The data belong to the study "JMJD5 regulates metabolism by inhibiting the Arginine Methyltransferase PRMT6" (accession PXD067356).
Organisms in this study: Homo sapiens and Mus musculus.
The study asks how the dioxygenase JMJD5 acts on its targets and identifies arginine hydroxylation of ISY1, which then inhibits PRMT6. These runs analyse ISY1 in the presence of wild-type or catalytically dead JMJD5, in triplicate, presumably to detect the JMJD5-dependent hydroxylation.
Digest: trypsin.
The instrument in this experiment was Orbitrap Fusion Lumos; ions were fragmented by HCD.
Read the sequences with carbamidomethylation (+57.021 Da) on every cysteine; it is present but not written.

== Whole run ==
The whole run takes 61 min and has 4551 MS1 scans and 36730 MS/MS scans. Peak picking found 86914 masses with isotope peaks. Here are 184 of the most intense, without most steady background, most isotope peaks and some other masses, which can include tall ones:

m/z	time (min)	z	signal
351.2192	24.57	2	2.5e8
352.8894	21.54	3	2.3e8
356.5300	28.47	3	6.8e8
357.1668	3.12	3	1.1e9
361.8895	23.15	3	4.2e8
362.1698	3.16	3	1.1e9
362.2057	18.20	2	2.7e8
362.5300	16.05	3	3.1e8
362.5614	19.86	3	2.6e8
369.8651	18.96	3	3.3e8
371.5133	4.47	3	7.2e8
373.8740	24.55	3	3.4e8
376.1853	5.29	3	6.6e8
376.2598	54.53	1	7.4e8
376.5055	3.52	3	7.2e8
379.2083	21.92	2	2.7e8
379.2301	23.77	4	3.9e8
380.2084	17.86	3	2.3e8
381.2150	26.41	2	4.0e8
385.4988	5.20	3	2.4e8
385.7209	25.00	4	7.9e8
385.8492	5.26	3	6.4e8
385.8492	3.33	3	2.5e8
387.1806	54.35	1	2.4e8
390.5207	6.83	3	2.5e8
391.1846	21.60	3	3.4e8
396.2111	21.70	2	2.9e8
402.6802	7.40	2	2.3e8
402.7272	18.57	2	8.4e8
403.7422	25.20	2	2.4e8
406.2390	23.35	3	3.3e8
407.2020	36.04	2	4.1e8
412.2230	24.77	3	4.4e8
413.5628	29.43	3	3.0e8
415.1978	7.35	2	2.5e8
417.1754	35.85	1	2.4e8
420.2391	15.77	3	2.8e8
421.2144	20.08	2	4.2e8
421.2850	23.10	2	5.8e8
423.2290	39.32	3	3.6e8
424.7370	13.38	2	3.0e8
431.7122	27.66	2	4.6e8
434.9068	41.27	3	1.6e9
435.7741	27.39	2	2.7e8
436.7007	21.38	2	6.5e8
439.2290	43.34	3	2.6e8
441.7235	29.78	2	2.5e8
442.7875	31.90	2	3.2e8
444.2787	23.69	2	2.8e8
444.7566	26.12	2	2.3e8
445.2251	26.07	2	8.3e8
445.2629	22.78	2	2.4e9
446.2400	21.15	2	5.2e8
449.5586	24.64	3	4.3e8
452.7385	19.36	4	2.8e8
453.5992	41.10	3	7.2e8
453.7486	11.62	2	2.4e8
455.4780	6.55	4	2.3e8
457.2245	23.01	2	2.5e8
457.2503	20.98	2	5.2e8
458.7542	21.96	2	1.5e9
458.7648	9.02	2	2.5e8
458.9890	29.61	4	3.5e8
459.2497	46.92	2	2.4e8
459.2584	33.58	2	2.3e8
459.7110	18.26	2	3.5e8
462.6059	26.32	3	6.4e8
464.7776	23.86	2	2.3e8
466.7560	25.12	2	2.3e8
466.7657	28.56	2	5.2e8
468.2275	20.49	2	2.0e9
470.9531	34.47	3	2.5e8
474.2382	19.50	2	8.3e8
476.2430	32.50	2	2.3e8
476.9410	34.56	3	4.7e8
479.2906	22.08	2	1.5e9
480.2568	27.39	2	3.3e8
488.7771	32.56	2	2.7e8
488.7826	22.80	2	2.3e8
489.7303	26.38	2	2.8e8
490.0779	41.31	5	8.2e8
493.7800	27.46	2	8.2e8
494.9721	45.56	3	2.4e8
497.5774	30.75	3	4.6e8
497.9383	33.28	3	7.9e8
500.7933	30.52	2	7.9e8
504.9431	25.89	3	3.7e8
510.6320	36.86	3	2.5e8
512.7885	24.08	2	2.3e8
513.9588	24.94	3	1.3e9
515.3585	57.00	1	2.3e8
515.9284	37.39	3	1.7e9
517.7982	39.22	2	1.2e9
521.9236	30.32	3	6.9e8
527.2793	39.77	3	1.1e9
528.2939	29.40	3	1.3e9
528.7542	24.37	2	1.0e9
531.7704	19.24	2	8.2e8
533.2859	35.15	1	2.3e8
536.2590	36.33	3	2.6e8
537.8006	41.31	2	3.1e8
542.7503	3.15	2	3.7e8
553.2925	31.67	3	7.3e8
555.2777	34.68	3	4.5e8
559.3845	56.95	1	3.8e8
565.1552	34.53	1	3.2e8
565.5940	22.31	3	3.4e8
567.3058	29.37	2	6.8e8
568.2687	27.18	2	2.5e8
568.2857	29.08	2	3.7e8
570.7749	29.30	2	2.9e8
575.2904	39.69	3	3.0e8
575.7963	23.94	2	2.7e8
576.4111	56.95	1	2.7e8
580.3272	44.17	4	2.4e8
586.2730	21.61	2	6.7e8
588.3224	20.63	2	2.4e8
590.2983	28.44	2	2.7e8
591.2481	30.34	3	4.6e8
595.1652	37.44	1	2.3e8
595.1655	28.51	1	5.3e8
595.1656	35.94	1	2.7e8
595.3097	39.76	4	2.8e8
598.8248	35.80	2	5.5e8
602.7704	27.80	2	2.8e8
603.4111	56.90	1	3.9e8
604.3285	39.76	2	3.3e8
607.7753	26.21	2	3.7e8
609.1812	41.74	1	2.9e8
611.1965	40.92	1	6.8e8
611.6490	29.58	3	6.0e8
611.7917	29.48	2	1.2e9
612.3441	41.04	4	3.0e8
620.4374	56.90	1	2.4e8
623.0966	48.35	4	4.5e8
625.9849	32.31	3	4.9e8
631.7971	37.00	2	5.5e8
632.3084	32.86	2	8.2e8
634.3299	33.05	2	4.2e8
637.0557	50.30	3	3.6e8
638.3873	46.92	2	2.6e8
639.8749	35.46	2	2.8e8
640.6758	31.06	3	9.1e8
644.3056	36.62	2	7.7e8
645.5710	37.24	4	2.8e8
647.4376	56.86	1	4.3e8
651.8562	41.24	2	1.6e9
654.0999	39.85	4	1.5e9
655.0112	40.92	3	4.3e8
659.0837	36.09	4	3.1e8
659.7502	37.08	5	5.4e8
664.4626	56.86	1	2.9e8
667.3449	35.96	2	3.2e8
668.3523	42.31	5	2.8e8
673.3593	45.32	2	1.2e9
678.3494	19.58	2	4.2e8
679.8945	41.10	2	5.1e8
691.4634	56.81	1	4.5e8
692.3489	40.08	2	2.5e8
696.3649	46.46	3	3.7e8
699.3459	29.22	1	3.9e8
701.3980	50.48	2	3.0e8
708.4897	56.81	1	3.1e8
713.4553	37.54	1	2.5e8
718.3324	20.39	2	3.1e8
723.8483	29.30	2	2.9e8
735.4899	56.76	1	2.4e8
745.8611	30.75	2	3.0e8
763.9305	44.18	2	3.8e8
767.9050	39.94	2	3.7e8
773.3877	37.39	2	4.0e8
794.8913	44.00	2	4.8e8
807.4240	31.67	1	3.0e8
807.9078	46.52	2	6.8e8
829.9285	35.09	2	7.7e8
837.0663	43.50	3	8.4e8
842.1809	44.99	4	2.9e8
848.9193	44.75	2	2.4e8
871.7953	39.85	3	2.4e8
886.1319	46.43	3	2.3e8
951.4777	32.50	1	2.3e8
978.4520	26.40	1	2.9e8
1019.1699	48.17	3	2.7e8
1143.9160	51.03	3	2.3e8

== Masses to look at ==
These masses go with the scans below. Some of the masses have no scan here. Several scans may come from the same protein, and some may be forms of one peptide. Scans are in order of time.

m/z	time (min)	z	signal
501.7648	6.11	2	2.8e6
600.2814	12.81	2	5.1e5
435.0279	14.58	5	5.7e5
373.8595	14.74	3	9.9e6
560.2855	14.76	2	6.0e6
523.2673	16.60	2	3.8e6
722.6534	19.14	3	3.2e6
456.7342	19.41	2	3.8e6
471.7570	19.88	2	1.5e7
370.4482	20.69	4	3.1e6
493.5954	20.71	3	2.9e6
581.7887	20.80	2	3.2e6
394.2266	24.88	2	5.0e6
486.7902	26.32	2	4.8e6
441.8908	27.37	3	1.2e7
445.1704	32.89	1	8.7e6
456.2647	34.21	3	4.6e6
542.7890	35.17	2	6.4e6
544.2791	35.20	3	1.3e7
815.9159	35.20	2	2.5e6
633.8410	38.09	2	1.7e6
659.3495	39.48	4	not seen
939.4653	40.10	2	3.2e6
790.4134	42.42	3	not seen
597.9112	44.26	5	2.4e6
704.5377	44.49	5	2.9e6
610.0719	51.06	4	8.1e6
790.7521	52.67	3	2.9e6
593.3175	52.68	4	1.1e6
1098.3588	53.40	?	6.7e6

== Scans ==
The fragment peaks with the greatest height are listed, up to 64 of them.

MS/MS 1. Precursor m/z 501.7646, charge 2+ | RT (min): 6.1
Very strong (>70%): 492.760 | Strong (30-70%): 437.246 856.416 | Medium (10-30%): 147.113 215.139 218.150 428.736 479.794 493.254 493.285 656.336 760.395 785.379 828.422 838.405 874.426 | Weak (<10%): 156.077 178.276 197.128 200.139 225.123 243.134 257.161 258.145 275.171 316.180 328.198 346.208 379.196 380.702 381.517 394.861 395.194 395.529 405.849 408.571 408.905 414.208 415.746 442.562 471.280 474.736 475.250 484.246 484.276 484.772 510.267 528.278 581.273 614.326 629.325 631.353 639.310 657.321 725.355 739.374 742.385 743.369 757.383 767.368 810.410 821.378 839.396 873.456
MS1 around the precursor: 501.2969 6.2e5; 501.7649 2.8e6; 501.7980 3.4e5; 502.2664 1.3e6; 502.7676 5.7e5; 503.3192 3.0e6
Assignment: ELEREQAK
Probability correct: 0.99
Next best: nothing close
Protein: Protein ENL (MLLT1, Q03111)
Explained peaks: y1 = 147.113 | y2-H2O = 200.139 | a2 = 215.139 | y2 = 218.150 | b2-H2O = 225.123 | b2 = 243.134 | y5++ = 316.180 | y3-H2O = 328.198 | y3 = 346.208 | y6++ = 380.702 | int(REQ) = 414.208 | y7++ = 437.246 | y4 = 475.250 | precursor-H2O++ = 492.760 | precursor-NH3++ = 493.254 | b4-H2O = 510.267 | b4 = 528.278 | y5-NH3 = 614.326 | a5 = 629.325 | y5 = 631.353 | b5-H2O = 639.310 | b5 = 657.321 | y6-H2O = 742.385 | y6-NH3 = 743.369 | a6 = 757.383 | y6 = 760.395 | b6-H2O = 767.368 | b6 = 785.379 | a7 = 828.422 | b7-H2O = 838.405 | b7-NH3 = 839.396 | b7 = 856.416

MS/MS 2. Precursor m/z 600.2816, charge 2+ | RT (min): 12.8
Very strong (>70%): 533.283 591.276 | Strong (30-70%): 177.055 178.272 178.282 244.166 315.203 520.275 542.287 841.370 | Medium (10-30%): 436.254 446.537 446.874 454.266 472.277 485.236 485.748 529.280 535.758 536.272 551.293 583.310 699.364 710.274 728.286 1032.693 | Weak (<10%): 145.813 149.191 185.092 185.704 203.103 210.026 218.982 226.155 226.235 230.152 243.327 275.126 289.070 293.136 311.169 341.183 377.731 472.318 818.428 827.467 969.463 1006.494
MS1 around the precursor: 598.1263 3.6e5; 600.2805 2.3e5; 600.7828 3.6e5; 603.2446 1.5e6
Assignment: ETKLESTS(ph)PK
Probability correct: 0.90
Next best: nothing close
Protein: Protein ENL (MLLT1, Q03111)
Explained peaks: a2 = 203.103 | y2-H2O = 226.155 | y2 = 244.166 | b3-H2O = 341.183 | b4-H2O = 454.266 | b4 = 472.277 | y8++ = 485.236 | y9++ = 535.758 | precursor-H3PO4++ = 551.293 | b5-H2O = 583.310 | precursor-H2O++ = 591.276 | y6-H2O = 710.274 | y6 = 728.286 | y7 = 841.370 | y8 = 969.463

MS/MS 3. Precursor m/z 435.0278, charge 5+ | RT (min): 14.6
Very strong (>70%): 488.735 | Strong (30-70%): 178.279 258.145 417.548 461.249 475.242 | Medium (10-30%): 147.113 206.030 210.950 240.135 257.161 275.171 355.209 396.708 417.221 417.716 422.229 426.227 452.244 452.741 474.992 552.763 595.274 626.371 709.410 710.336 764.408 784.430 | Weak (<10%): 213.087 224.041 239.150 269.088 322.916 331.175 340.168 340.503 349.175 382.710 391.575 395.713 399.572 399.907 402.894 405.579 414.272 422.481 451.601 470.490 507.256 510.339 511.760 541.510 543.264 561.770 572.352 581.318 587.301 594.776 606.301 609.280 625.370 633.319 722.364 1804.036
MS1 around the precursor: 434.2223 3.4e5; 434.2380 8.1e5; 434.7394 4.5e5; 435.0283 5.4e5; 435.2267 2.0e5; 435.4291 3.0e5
Assignment: HSRSLKPDGRMSRTTADQK
Probability correct: 0.90
Next best: nothing close
Protein: E3 ubiquitin-protein ligase MYCBP2 (MYCBP2, O75592)
Explained peaks: y1 = 147.113 | y2-H2O = 257.161 | y2-NH3 = 258.145 | y2 = 275.171 | int(SRS) = 331.175 | b6++ = 355.209 | y11+++ = 417.548 | b8-H2O++ = 452.244 | b8++ = 461.249 | b5 = 581.318 | b6 = 709.410

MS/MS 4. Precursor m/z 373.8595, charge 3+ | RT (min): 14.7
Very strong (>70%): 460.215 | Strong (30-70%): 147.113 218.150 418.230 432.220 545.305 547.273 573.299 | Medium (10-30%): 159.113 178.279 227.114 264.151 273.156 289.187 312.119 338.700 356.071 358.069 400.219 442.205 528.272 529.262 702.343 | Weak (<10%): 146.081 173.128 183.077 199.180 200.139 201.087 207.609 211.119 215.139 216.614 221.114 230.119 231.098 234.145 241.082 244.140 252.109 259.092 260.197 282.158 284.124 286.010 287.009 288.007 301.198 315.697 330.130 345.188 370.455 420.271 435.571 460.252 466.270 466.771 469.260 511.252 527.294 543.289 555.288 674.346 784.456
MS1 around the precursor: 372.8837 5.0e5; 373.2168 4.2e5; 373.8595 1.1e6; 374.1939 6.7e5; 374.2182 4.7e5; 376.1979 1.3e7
Assignment: SRESLEEAAK
Probability correct: 0.99
Next best: nothing close
Protein: Transcription factor 7-like 2 (TCF7L2, Q9NQB0)
Explained peaks: y1 = 147.113 | int(EA-H2O) = 183.077 | y2-H2O = 200.139 | int(EA) = 201.087 | y2 = 218.150 | b2-NH3 = 227.114 | int(EE-CO) = 231.098 | int(EE-H2O) = 241.082 | b2 = 244.140 | int(EE) = 259.092 | y3 = 289.187 | int(EEA-H2O) = 312.119 | int(EEA) = 330.130 | a3 = 345.188 | y4-H2O = 400.219 | y4 = 418.230 | a4 = 432.220 | b4-H2O = 442.205 | b4 = 460.215 | y5-H2O = 529.262 | a5 = 545.305 | y5 = 547.273 | b5-H2O = 555.288 | b5 = 573.299 | a6 = 674.346 | b6 = 702.343

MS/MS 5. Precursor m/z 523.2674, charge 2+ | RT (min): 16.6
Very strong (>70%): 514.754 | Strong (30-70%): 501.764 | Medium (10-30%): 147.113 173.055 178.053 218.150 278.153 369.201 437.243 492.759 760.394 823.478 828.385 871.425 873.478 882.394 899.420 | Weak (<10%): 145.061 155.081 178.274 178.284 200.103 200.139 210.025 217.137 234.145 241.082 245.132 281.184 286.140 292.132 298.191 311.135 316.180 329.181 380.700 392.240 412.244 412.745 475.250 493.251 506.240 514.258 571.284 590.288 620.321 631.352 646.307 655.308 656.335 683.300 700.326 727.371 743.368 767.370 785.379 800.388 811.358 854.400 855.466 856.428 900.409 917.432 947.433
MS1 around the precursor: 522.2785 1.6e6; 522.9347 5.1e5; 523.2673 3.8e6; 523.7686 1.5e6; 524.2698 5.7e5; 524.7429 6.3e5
Relative to scan 1, this peptide measures about 43.01 Da heavier. Shared peaks include that scan's y1, y2, y4, y5, y5++, y6, y6++ and y7++. Shifted by that mass: that scan's b2 to 286.140, b4 to 571.284, b5 to 700.326, b6 to 828.385, b7 to 899.420.
Assignment: (carb)-ELEREQAK
Probability correct: 0.90
Next best: nothing close
Protein: Protein ENL (MLLT1, Q03111)
Explained peaks: a1 = 145.061 | y1 = 147.113 | b1 = 173.055 | int(QA) = 200.103 | y2-H2O = 200.139 | y2 = 218.150 | b2 = 286.140 | y5++ = 316.180 | y3-NH3 = 329.181 | y6++ = 380.700 | y7++ = 437.243 | y4 = 475.250 | precursor-H2O++ = 514.258 | precursor-NH3++ = 514.754 | b4 = 571.284 | y5 = 631.352 | b5-NH3 = 683.300 | b5 = 700.326 | y6-NH3 = 743.368 | y6 = 760.394 | a6 = 800.388 | b6-NH3 = 811.358 | b6 = 828.385 | y7-H2O = 855.466 | a7 = 871.425 | y7 = 873.478 | b7-NH3 = 882.394 | b7 = 899.420

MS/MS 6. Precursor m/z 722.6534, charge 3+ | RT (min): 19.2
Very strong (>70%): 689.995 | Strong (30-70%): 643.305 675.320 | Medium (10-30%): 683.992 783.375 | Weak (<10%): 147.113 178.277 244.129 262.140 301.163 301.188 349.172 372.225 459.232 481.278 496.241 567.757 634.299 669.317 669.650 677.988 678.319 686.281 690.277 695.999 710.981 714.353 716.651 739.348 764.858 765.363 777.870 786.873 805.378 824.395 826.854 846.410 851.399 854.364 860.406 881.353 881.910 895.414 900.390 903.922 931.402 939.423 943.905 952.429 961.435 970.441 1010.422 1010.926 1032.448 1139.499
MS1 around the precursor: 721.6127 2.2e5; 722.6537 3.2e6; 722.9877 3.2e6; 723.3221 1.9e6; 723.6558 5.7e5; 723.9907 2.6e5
Assignment: GSRSAPGTS(ph)PRTSSSSSFSDK
Probability correct: 0.99
Next best: nothing close
Protein: Protein ENL (MLLT1, Q03111)
Explained peaks: y1 = 147.113 | y2-H2O = 244.129 | y2 = 262.140 | b3 = 301.163 | y3 = 349.172 | b5 = 459.232 | y4 = 496.241 | b11++ = 567.757 | y12-H2O++ = 634.299 | y12++ = 643.305 | precursor-H3PO4+++ = 689.995 | b8 = 714.353 | precursor-H2O+++ = 716.651 | b9-H3PO4 = 783.375 | b17-H3PO4++ = 786.873 | y16-H3PO4++ = 805.378 | b17-H2O++ = 826.854 | y16++ = 854.364 | b18-H3PO4++ = 860.406 | b9 = 881.353 | b18-H2O++ = 900.390 | b19-H3PO4++ = 903.922 | y9 = 931.402 | b19-H2O++ = 943.905 | b20-H3PO4++ = 961.435 | b20++ = 1010.422 | b20++ M+1 = 1010.926 | y10 = 1032.448

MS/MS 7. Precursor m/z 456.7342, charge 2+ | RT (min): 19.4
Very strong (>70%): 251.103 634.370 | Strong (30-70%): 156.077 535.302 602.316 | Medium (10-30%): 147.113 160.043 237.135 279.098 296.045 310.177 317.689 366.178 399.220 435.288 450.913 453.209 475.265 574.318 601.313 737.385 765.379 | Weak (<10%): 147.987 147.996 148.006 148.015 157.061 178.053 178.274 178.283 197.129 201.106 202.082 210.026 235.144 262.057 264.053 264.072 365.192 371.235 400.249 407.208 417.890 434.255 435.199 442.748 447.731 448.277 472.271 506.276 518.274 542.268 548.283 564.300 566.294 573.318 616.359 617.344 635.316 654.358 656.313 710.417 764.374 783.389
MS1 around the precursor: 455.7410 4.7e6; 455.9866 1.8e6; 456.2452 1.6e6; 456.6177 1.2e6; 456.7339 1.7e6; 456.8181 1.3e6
Assignment: DYVTRMK
Probability correct: 0.99
Next best: nothing close
Protein: Uncharacterized protein (Q922F6, Mus musculus)
Explained peaks: y1 = 147.113 | a2 = 251.103 | b2 = 279.098 | y5++ = 317.689 | y6++ = 399.220 | y3 = 434.255 | precursor-H2O++ = 447.731 | y4-NH3 = 518.274 | y4 = 535.302 | y5-H2O = 616.359 | y5-NH3 = 617.344 | y5 = 634.370 | b5 = 635.316

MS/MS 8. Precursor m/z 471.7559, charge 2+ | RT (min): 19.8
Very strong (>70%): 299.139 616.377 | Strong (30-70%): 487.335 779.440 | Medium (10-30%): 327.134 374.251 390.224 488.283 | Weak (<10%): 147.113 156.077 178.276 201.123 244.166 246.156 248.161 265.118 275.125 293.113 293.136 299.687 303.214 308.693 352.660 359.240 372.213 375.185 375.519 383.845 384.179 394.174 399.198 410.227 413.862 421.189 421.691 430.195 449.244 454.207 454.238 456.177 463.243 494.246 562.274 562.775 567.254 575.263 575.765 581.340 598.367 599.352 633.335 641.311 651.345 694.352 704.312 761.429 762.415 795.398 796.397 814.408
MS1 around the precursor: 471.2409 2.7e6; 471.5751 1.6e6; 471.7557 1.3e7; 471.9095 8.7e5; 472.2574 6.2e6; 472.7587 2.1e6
Assignment: YYELARK
Probability correct: 0.99
Next best: nothing close
Protein: Transcription factor 7-like 2 (TCF7L2, Q9NQB0) (or a close relative)
Explained peaks: y1 = 147.113 | int(YE-CO) = 265.118 | int(YE) = 293.113 | a2 = 299.139 | y5-H2O++ = 299.687 | y2 = 303.214 | y5++ = 308.693 | b2 = 327.134 | y3 = 374.251 | y6++ = 390.224 | b3 = 456.177 | precursor-NH3++ = 463.243 | y4 = 487.335 | y5-H2O = 598.367 | y5-NH3 = 599.352 | y5 = 616.377 | y6-H2O = 761.429 | y6-NH3 = 762.415 | y6 = 779.440 | b6 = 796.397

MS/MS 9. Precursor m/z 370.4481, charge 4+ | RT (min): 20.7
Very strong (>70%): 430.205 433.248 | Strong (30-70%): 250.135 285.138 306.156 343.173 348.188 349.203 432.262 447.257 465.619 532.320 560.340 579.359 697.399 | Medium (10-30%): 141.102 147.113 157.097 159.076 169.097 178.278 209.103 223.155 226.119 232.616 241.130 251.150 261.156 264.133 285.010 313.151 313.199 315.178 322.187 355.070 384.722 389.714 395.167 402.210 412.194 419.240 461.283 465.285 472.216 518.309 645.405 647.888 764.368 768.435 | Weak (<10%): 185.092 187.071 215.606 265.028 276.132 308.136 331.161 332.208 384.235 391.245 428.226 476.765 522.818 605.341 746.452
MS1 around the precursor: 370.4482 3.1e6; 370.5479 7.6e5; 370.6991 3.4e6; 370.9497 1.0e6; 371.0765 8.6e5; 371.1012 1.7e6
Assignment: DARSPSPAHIVSNK
Probability correct: 0.99
Next best: nothing close
Protein: Transcription factor 7-like 2 (TCF7L2, Q9NQB0)
Explained peaks: int(PA-CO) = 141.102 | y1 = 147.113 | int(SP-CO) = 157.097 | a2 = 159.076 | int(PA) = 169.097 | int(SP) = 185.092 | b2 = 187.071 | int(AH) = 209.103 | b4++ = 215.606 | int(HI-CO) = 223.155 | int(HI) = 251.150 | y2 = 261.156 | b5++ = 264.133 | int(PAH) = 306.156 | a3 = 315.178 | int(AHI) = 322.187 | y3-NH3 = 331.161 | b3 = 343.173 | y3 = 348.188 | y6++ = 349.203 | y7++ = 384.722 | a4 = 402.210 | b4-H2O = 412.194 | int(PAHI) = 419.240 | int(RSPS) = 428.226 | b4 = 430.205 | y8++ = 433.248 | y4 = 447.257 | y9++ = 476.765 | int(PAHIV) = 518.309 | y5 = 560.340 | int(PAHIVS) = 605.341 | y6 = 697.399 | b8-H2O = 764.368 | y7 = 768.435
Further peaks fit a co-eluting peptide: IYSTLAGTRK/3 at m/z 370.55, with y4 = 461.283 | y5 = 532.320 | y6 = 645.405 | y7 = 746.452

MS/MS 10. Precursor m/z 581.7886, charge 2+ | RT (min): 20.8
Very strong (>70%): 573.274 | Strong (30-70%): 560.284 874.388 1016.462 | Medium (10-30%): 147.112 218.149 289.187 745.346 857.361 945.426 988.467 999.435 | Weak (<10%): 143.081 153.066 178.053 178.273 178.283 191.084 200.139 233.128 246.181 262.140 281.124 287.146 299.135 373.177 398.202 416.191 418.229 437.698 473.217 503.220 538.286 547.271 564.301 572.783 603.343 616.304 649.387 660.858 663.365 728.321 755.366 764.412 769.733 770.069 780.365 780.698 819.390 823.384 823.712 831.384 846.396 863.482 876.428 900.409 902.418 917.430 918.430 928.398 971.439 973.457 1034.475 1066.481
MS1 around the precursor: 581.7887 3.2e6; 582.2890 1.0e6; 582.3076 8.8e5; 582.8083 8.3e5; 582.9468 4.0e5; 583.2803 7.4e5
Relative to scan 4, the neutral mass is about 43.01 Da heavier. Recurring here: that scan's y1, y2, y3, y4 and y5. Shifted by that mass: that scan's b2 to 287.146, b4 to 503.220, b5 to 616.304, b6 to 745.346.
Assignment: (carb)-SRESLEEAAK
Probability correct: 0.85
Next best: nothing close
Protein: Transcription factor 7-like 2 (TCF7L2, Q9NQB0)
Explained peaks: int(AA) = 143.081 | y1 = 147.112 | y2-H2O = 200.139 | y2 = 218.149 | b2 = 287.146 | y3 = 289.187 | b6++ = 373.177 | b3 = 416.191 | y4 = 418.229 | b7++ = 437.698 | b8++ = 473.217 | b4 = 503.220 | y5 = 547.271 | precursor-H2O++ = 572.783 | precursor-NH3++ = 573.274 | b5 = 616.304 | b6-NH3 = 728.321 | b6 = 745.346 | a7 = 846.396 | b7-NH3 = 857.361 | b7 = 874.388 | y8 = 876.428 | a8 = 917.430 | b8-NH3 = 928.398 | b8 = 945.426 | a9 = 988.467 | b9-NH3 = 999.435 | b9 = 1016.462

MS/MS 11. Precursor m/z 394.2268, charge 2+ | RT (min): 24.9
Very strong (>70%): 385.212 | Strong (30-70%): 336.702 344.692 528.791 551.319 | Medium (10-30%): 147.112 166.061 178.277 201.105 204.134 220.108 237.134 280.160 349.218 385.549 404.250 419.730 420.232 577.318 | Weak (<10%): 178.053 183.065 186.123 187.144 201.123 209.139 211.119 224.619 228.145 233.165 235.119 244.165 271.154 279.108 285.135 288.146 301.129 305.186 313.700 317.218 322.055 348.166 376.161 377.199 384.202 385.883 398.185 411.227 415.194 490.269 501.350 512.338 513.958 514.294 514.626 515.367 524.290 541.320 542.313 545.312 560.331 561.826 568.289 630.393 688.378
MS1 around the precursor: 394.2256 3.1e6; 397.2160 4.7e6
Assignment: VHFSIGK
Probability correct: 0.99
Next best: nothing close
Protein: E3 ubiquitin-protein ligase MYCBP2 (MYCBP2, O75592)
Explained peaks: y1 = 147.112 | y2-H2O = 186.123 | y2 = 204.134 | a2 = 209.139 | b2 = 237.134 | y3 = 317.218 | y6++ = 344.692 | b3 = 384.202 | y4 = 404.250 | y5 = 551.319 | y6 = 688.378

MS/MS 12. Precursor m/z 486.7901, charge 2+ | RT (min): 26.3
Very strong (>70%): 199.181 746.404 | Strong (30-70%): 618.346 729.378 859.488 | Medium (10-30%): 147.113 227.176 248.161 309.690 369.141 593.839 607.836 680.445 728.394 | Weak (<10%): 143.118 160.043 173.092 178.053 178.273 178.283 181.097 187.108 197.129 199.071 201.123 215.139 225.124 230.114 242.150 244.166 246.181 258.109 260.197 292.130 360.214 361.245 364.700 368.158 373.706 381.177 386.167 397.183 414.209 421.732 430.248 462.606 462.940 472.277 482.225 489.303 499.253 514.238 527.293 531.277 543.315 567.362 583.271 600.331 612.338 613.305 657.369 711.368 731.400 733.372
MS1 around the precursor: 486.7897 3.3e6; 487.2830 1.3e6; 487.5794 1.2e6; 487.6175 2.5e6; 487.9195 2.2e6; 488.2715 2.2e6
Assignment: LLQEQLTK
Probability correct: 0.99
Next best: nothing close
Protein: Centrosomal protein of 295 kDa (CEP295, Q9C0D2)
Explained peaks: y1 = 147.113 | int(LT-H2O) = 197.129 | a2 = 199.181 | int(LT) = 215.139 | b2 = 227.176 | int(QE-CO) = 230.114 | int(LQ) = 242.150 | y2 = 248.161 | int(QE) = 258.109 | y3 = 361.245 | y6-H2O++ = 364.700 | int(QEQ-H2O) = 368.158 | y6++ = 373.706 | int(QEQ) = 386.167 | y7-NH3++ = 421.732 | y7++ = 430.248 | y4-NH3 = 472.277 | y4 = 489.303 | int(LQEQ) = 499.253 | y5-H2O = 600.331 | b5 = 612.338 | y5 = 618.346 | y6-H2O = 728.394 | y6-NH3 = 729.378 | y6 = 746.404 | y7 = 859.488

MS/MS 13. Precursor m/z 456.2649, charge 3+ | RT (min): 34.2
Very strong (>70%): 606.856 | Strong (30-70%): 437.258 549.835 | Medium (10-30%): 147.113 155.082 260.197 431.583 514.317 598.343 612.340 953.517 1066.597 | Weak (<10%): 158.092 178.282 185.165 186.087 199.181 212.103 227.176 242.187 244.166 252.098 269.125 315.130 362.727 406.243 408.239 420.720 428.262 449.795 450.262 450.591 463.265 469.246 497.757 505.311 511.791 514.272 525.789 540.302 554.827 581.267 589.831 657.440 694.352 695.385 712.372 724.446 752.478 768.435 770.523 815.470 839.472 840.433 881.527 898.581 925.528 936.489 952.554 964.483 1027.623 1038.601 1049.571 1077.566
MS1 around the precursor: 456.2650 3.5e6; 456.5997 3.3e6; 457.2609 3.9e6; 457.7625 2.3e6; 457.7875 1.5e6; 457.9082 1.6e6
Assignment: GPNAEQLRQLLK
Probability correct: 0.99
Next best: nothing close
Protein: Serine/threonine-protein phosphatase 6 regulatory subunit 1 (PPP6R1, Q9UPN7)
Explained peaks: y1 = 147.113 | b2 = 155.082 | int(NA-CO) = 158.092 | int(NA) = 186.087 | int(LL-CO) = 199.181 | int(PN) = 212.103 | int(LL) = 227.176 | y2-H2O = 242.187 | b3-NH3 = 252.098 | y2 = 260.197 | b3 = 269.125 | int(NAE) = 315.130 | y11+++ = 437.258 | y7++ = 449.795 | precursor-H2O+++ = 450.262 | precursor-NH3+++ = 450.591 | b9++ = 497.757 | y8-H2O++ = 505.311 | y8++ = 514.317 | y9++ = 549.835 | y10-NH3++ = 598.343 | y10++ = 606.856 | y5 = 657.440 | y6 = 770.523 | y7 = 898.581 | y8 = 1027.623

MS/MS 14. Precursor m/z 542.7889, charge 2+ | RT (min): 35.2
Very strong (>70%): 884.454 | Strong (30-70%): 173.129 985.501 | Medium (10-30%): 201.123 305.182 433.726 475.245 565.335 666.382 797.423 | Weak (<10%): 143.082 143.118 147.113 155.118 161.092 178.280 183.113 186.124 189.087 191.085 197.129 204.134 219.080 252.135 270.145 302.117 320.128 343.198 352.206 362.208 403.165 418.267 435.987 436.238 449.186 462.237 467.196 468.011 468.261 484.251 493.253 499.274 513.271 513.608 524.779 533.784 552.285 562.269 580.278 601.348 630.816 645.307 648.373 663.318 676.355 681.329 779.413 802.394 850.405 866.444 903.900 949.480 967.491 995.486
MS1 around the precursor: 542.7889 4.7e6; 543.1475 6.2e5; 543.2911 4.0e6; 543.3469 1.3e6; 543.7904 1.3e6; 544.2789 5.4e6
Assignment: VTSMTFLTGK
Probability correct: 0.99
Next best: nothing close
Protein: E3 ubiquitin-protein ligase MYCBP2 (MYCBP2, O75592)
Explained peaks: y1 = 147.113 | int(TS-CO) = 161.092 | a2 = 173.129 | b2-H2O = 183.113 | y2-H2O = 186.124 | int(TS) = 189.087 | int(SM-CO) = 191.085 | b2 = 201.123 | y2 = 204.134 | int(SM) = 219.080 | b3-H2O = 270.145 | int(TSM-H2O) = 302.117 | y3 = 305.182 | int(TSM) = 320.128 | int(TFL) = 362.208 | y4 = 418.267 | y8-H2O++ = 433.726 | int(SMTF) = 467.196 | y9-H2O++ = 484.251 | y9++ = 493.253 | precursor-H2O++ = 533.784 | y5 = 565.335 | y6-H2O = 648.373 | y6 = 666.382 | y7-H2O = 779.413 | y7 = 797.423 | y8-H2O = 866.444 | y8 = 884.454 | y9-H2O = 967.491 | y9 = 985.501

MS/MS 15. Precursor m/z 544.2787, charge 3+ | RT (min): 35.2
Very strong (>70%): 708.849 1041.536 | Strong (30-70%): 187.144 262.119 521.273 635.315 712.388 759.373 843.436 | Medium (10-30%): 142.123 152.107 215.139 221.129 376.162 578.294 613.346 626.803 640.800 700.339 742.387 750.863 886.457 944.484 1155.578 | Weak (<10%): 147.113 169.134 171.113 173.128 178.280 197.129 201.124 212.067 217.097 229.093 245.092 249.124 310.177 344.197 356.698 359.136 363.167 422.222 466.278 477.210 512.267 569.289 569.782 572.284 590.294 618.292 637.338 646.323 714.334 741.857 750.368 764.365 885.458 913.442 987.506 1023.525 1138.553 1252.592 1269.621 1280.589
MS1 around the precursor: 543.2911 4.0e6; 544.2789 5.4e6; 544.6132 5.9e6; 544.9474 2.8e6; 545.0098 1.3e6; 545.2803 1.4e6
Assignment: LTFNNPTTEFRYK
Probability correct: 0.99
Next best: nothing close
Protein: Protein ENL (MLLT1, Q03111)
Explained peaks: y1 = 147.113 | a2 = 187.144 | b2-H2O = 197.129 | b2 = 215.139 | int(TF-CO) = 221.129 | int(NN) = 229.093 | int(TF) = 249.124 | int(FN) = 262.119 | y2 = 310.177 | b3-H2O = 344.197 | int(TFN) = 363.167 | int(FNN) = 376.162 | y6++ = 422.222 | y3 = 466.278 | int(TFNN) = 477.210 | y8-H2O++ = 512.267 | y8++ = 521.273 | y9-H2O++ = 569.289 | y9-NH3++ = 569.782 | b5-H2O = 572.284 | y9++ = 578.294 | b5 = 590.294 | y4 = 613.346 | y10-NH3++ = 626.803 | y10++ = 635.315 | y11-NH3++ = 700.339 | y11++ = 708.849 | y5 = 742.387 | y12-H2O++ = 750.368 | y12-NH3++ = 750.863 | y12++ = 759.373 | y6 = 843.436 | y7 = 944.484 | y8-H2O = 1023.525 | y8 = 1041.536 | y9-NH3 = 1138.553 | y9 = 1155.578 | y10-NH3 = 1252.592 | y10 = 1269.621

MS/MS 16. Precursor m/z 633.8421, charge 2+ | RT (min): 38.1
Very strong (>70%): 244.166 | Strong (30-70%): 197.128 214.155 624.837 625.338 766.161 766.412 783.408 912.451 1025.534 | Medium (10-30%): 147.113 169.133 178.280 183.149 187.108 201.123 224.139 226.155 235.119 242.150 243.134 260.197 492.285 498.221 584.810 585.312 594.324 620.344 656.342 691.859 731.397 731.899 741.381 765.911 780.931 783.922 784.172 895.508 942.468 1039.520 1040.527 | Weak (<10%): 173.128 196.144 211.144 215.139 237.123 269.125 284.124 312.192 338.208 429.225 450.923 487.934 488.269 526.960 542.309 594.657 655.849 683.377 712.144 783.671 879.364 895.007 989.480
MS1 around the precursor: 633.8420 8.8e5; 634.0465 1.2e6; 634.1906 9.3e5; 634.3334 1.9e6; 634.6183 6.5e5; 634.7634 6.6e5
Assignment: QLLEYQTMLK
Probability correct: 0.99
Next best: nothing close
Protein: Centrosomal protein of 295 kDa (CEP295, Q9C0D2)
Explained peaks: y1 = 147.113 | a2 = 214.155 | b2-H2O = 224.139 | b2 = 242.150 | y2 = 260.197 | b3-NH3 = 338.208 | y4 = 492.285 | y5 = 620.344 | precursor-H2O++ = 624.837 | precursor-H2O++ M+1 = 625.338 | y6 = 783.408 | y7 = 912.451 | b8-H2O = 989.480 | y8 = 1025.534

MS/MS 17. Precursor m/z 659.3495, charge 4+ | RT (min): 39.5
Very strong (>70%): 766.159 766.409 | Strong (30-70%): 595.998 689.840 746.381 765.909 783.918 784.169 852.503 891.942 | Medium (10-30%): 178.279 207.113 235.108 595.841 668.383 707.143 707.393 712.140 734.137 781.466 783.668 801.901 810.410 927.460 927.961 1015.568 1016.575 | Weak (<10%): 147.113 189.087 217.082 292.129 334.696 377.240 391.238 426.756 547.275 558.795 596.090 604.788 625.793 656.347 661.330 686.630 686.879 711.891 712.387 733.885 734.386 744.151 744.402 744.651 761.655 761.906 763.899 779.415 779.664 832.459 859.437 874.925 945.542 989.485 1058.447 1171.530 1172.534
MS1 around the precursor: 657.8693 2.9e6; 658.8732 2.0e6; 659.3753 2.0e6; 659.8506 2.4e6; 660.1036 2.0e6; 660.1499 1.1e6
Assignment: VRGLQNLAYQLGLDESREMTRGK
Probability correct: 0.90
Next best: nothing close
Protein: Protein lin-52 homolog (LIN52, Q52LA3)
Explained peaks: y1 = 147.113 | b6++ = 334.696 | b7++ = 391.238 | b8++ = 426.756 | y9++ = 547.275 | y10++ = 604.788 | y11++ = 661.330 | b6 = 668.383 | y12++ = 689.840 | y13++ = 746.381 | b7 = 781.466 | y14-NH3++ = 801.901 | y14++ = 810.410 | b8 = 852.503 | y15++ = 891.942 | y16++ = 927.460 | y16++ M+1 = 927.961 | b9 = 1015.568 | b9 M+1 = 1016.575

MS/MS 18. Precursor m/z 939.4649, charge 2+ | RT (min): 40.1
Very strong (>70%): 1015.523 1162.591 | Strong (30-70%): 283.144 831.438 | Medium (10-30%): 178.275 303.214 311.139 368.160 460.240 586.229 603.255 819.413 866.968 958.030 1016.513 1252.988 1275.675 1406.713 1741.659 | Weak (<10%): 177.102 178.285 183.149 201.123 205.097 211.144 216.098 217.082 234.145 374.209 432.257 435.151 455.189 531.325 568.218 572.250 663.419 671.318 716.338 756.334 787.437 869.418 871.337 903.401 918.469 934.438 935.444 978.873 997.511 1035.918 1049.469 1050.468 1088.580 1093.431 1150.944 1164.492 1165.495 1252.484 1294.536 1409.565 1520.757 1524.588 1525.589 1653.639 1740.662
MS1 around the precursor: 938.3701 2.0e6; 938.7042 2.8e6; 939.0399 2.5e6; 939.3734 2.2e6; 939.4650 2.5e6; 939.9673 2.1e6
Assignment: AASQNMIFPSPGSCAVLK
Probability correct: 0.90
Next best: nothing close
Protein: E3 ubiquitin-protein ligase MYCBP2 (MYCBP2, O75592)
Explained peaks: b5-NH3 = 455.189 | int(PGSCAV) = 572.250 | b6-NH3 = 586.229 | b6 = 603.255 | b7 = 716.338 | y8 = 831.438 | y9 = 918.469 | y10-H2O = 997.511 | y10 = 1015.523 | y11 = 1162.591 | y12 = 1275.675 | y13 = 1406.713 | y14 = 1520.757
Further peaks fit a co-eluting peptide: YFGFDDLSESEDDEDDDCQVERK/3 at m/z 938.37, with y2 = 303.214 | b2 = 311.139 | b3 = 368.160 | y3 = 432.257 | y4 = 531.325 | y6 = 819.413 | y7 = 934.438 | y8 = 1049.469 | y9 = 1164.492

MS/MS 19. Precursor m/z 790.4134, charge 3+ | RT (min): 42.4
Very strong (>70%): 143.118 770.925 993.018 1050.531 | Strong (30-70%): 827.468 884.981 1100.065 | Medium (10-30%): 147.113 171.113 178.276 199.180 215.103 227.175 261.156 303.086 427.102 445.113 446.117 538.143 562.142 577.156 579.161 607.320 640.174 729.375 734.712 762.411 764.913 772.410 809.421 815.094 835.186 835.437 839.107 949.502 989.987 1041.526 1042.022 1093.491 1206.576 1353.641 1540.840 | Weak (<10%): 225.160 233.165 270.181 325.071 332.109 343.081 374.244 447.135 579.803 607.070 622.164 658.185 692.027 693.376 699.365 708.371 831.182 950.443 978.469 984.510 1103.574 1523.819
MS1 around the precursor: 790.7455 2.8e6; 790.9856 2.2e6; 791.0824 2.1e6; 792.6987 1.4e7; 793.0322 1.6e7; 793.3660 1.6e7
Assignment: GIVDSEDLPLNISRETLQQNK
Probability correct: 0.99
Next best: nothing close
Protein: Uncharacterized protein (Q922F6, Mus musculus)
Explained peaks: a2 = 143.118 | y1 = 147.113 | b2 = 171.113 | int(VD) = 215.103 | y2 = 261.156 | b3 = 270.181 | int(DSE) = 332.109 | int(DSED) = 447.135 | y13-NH3++ = 762.411 | y13++ = 770.925 | y14++ = 827.468 | y15++ = 884.981 | y16++ = 949.502 | y17-NH3++ = 984.510 | y17++ = 993.018 | y18-H2O++ = 1041.526 | y18-NH3++ = 1042.022 | y18++ = 1050.531 | y19++ = 1100.065 | y9 = 1103.574 | y13-NH3 = 1523.819 | y13 = 1540.840

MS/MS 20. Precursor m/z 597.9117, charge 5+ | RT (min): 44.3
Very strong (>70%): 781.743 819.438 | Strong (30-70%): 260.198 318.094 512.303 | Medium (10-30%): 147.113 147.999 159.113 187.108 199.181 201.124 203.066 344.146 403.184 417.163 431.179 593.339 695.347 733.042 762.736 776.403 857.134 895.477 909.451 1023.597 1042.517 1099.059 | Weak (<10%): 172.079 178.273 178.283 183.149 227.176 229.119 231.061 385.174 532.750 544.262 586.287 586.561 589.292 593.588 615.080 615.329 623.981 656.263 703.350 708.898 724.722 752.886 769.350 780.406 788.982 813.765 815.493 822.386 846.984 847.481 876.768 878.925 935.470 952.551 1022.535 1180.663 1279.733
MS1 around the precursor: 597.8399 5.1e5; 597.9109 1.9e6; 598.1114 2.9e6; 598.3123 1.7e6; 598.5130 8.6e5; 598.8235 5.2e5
Assignment: VSDDILGNSDRPGSGVHVEVHDLLVDIK
Probability correct: 0.99
Next best: nothing close
Protein: Neurobeachin (NBEA, Q8NFP9)
Explained peaks: y1 = 147.113 | a2 = 159.113 | b2 = 187.108 | int(IL-CO) = 199.181 | int(DI-CO) = 201.124 | int(SD) = 203.066 | int(IL) = 227.176 | int(DI) = 229.119 | int(DD) = 231.061 | y2 = 260.198 | int(SDD) = 318.094 | int(DDI) = 344.146 | b4 = 417.163 | int(SDDI) = 431.179 | y12++ = 708.898 | y20+++ = 724.722 | y21+++ = 762.736 | y22+++ = 781.743 | y7 = 815.493 | y23+++ = 819.438 | y24+++ = 857.134 | y25+++ = 895.477 | b26+++ = 909.451 | y8 = 952.551 | y10 = 1180.663 | y11 = 1279.733

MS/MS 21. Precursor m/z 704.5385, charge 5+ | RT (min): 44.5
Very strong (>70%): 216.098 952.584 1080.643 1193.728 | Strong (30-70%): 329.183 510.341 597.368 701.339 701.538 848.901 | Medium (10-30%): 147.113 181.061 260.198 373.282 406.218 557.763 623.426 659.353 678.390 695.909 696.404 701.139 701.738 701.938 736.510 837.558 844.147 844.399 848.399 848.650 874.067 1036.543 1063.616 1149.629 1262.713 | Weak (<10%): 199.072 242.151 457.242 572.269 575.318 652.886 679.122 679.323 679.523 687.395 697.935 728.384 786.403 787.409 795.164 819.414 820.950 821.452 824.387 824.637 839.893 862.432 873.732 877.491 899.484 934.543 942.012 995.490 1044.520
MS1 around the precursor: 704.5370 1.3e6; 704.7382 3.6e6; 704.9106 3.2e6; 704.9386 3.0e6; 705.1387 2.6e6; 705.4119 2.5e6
Assignment: KPTTEGFTHDWMVFVRGPEQCDIQHFVEK
Probability correct: 0.90
Next best: nothing close
Protein: Protein ENL (MLLT1, Q03111)
Explained peaks: y1 = 147.113 | b10++ = 557.763 | y5 = 659.353 | precursor-NH3^5 = 701.139 | precursor-NH3^5 M+1 = 701.339 | precursor-NH3^5 M+2 = 701.538 | precursor-NH3^5 M+3 = 701.738 | y6 = 787.409 | b8 = 862.432 | b22+++ = 873.732 | b22+++ M+1 = 874.067 | b17++ = 995.490 | y17++ = 1044.520

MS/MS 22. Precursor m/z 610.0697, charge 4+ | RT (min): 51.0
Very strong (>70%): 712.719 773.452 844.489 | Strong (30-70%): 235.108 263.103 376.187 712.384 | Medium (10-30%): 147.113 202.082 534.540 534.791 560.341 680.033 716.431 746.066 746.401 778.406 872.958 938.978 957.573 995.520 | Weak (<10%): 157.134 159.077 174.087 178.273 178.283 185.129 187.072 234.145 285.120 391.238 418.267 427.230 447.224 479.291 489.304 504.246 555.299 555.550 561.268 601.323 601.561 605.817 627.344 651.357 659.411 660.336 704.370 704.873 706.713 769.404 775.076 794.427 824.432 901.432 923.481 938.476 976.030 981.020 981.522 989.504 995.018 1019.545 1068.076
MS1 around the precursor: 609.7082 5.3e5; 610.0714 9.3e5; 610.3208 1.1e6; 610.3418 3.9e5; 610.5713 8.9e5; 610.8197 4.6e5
Assignment: NSTPSAELMEVRRLFLSDMIK
Probability correct: 0.90
Next best: nothing close
Protein: Neurobeachin (NBEA, Q8NFP9)
Explained peaks: y1 = 147.113 | a2 = 174.087 | b2 = 202.082 | b3-H2O = 285.120 | y3 = 391.238 | y7++ = 427.230 | y18++++ = 534.540 | y18++++ M+1 = 534.791 | precursor-NH3++++ = 605.817 | y15+++ = 627.344 | y17+++ = 680.033 | y18+++ = 712.384 | y18+++ M+1 = 712.719 | y19+++ = 746.066 | y19+++ M+1 = 746.401 | y20+++ = 775.076 | y16++ = 976.030 | y17++ = 1019.545 | y18++ = 1068.076
Further peaks fit a co-eluting peptide: DFLAGGVAAAISK/2 at m/z 610.34, with y2 = 234.145 | b2 = 263.103 | b3 = 376.187 | y4 = 418.267 | b4 = 447.224 | y5 = 489.304 | b5 = 504.246 | y6 = 560.341 | b6 = 561.268 | y7 = 659.411 | b7 = 660.336 | y8 = 716.431 | y9 = 773.452 | y10 = 844.489 | y11 = 957.573

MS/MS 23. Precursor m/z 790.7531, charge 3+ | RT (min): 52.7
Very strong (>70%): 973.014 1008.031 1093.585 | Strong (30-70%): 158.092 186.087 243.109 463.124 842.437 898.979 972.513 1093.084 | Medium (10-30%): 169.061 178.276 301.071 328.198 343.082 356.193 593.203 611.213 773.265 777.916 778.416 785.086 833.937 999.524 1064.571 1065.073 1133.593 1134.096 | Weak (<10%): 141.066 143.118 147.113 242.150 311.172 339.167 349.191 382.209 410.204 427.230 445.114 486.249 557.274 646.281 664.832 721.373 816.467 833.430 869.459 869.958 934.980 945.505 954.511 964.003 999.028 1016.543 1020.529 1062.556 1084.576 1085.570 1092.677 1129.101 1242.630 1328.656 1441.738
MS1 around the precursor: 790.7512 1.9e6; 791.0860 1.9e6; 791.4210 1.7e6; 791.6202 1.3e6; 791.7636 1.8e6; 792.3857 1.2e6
Assignment: NAGLAFIELINEGRLLCHAMK
Probability correct: 0.99
Next best: nothing close
Protein: Neurobeachin (NBEA, Q8NFP9)
Explained peaks: y1 = 147.113 | a2 = 158.092 | b2-NH3 = 169.061 | b2 = 186.087 | int(AGL) = 242.150 | b3 = 243.109 | a4 = 328.198 | b4-NH3 = 339.167 | y3 = 349.191 | b4 = 356.193 | b5-NH3 = 410.204 | b5 = 427.230 | y4 = 486.249 | b6-NH3 = 557.274 | y5 = 646.281 | y11++ = 664.832 | y12++ = 721.373 | y13++ = 777.916 | y13++ M+1 = 778.416 | y14-H2O++ = 833.430 | y14++ = 842.437 | y15++ = 898.979 | y16-NH3++ = 964.003 | y16++ = 972.513 | y16++ M+1 = 973.014 | y17-H2O++ = 999.028 | y17-NH3++ = 999.524 | y17++ = 1008.031 | y18++ = 1064.571 | y18++ M+1 = 1065.073 | y19-NH3++ = 1084.576 | y9 = 1085.570 | y19++ = 1093.084 | y19++ M+1 = 1093.585 | y11 = 1328.656 | y12 = 1441.738

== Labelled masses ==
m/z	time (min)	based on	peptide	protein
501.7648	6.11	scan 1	ELEREQAK	MLLT1
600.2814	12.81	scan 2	ETKLESTS(ph)PK	MLLT1
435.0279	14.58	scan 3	HSRSLKPDGRMSRTTADQK	MYCBP2
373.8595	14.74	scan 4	SRESLEEAAK	TCF7L2
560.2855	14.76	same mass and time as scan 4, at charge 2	SRESLEEAAK	TCF7L2
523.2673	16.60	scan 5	(carb)-ELEREQAK	MLLT1
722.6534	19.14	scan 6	GSRSAPGTS(ph)PRTSSSSSFSDK	MLLT1
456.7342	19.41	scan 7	DYVTRMK	Uncharacterized protein (Q922F6)
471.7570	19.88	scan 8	YYELARK	TCF7L2 (or a close relative)
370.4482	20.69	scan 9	DARSPSPAHIVSNK	TCF7L2
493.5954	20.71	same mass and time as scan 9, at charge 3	DARSPSPAHIVSNK	TCF7L2
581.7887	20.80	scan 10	(carb)-SRESLEEAAK	TCF7L2
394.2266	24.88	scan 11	VHFSIGK	MYCBP2
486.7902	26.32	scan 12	LLQEQLTK	CEP295
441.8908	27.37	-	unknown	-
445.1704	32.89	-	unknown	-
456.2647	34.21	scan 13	GPNAEQLRQLLK	PPP6R1
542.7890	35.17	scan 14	VTSMTFLTGK	MYCBP2
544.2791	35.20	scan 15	LTFNNPTTEFRYK	MLLT1
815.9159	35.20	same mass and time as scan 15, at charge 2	LTFNNPTTEFRYK	MLLT1
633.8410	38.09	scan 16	QLLEYQTMLK	CEP295
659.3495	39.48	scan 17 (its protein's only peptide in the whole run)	VRGLQNLAYQLGLDESREMTRGK	LIN52 (rests on one peptide)
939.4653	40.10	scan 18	AASQNMIFPSPGSCAVLK	MYCBP2
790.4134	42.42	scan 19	GIVDSEDLPLNISRETLQQNK	Uncharacterized protein (Q922F6)
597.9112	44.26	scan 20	VSDDILGNSDRPGSGVHVEVHDLLVDIK	NBEA
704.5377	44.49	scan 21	KPTTEGFTHDWMVFVRGPEQCDIQHFVEK	MLLT1
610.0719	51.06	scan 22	NSTPSAELMEVRRLFLSDMIK	NBEA
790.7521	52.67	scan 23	NAGLAFIELINEGRLLCHAMK	NBEA
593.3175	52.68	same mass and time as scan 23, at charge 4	NAGLAFIELINEGRLLCHAMK	NBEA
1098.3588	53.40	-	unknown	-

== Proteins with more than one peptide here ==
- Scans 1, 2, 5, 6, 15 and 21: 5 peptides of Protein ENL (MLLT1, Q03111). These scans cover residues 22-50, 122-134, 217-224, 260-269 and 307-327 of its 559 residues.
- Scans 3, 11, 14 and 18: 4 peptides of E3 ubiquitin-protein ligase MYCBP2 (MYCBP2, O75592). These scans cover residues 2738-2756, 2967-2973, 3177-3194 and 3809-3818 of its 4678 residues.
- Scans 4, 8, 9 and 10: 3 peptides of Transcription factor 7-like 2 (TCF7L2, Q9NQB0). These scans cover residues 79-88, 174-187 and 399-405 of its 619 residues. 1 of the peptides could also come from a close relative.
- Scans 7 and 19: 2 peptides of Uncharacterized protein (Q922F6, Mus musculus). These scans cover residues 151-171 and 243-249 of its 491 residues.
- Scans 12 and 16: 2 peptides of Centrosomal protein of 295 kDa (CEP295, Q9C0D2). These scans cover residues 602-611 and 1059-1066 of its 2601 residues.
- Scans 20, 22 and 23: 3 peptides of Neurobeachin (NBEA, Q8NFP9). These scans cover residues 854-874, 1033-1060 and 1955-1975 of its 2946 residues.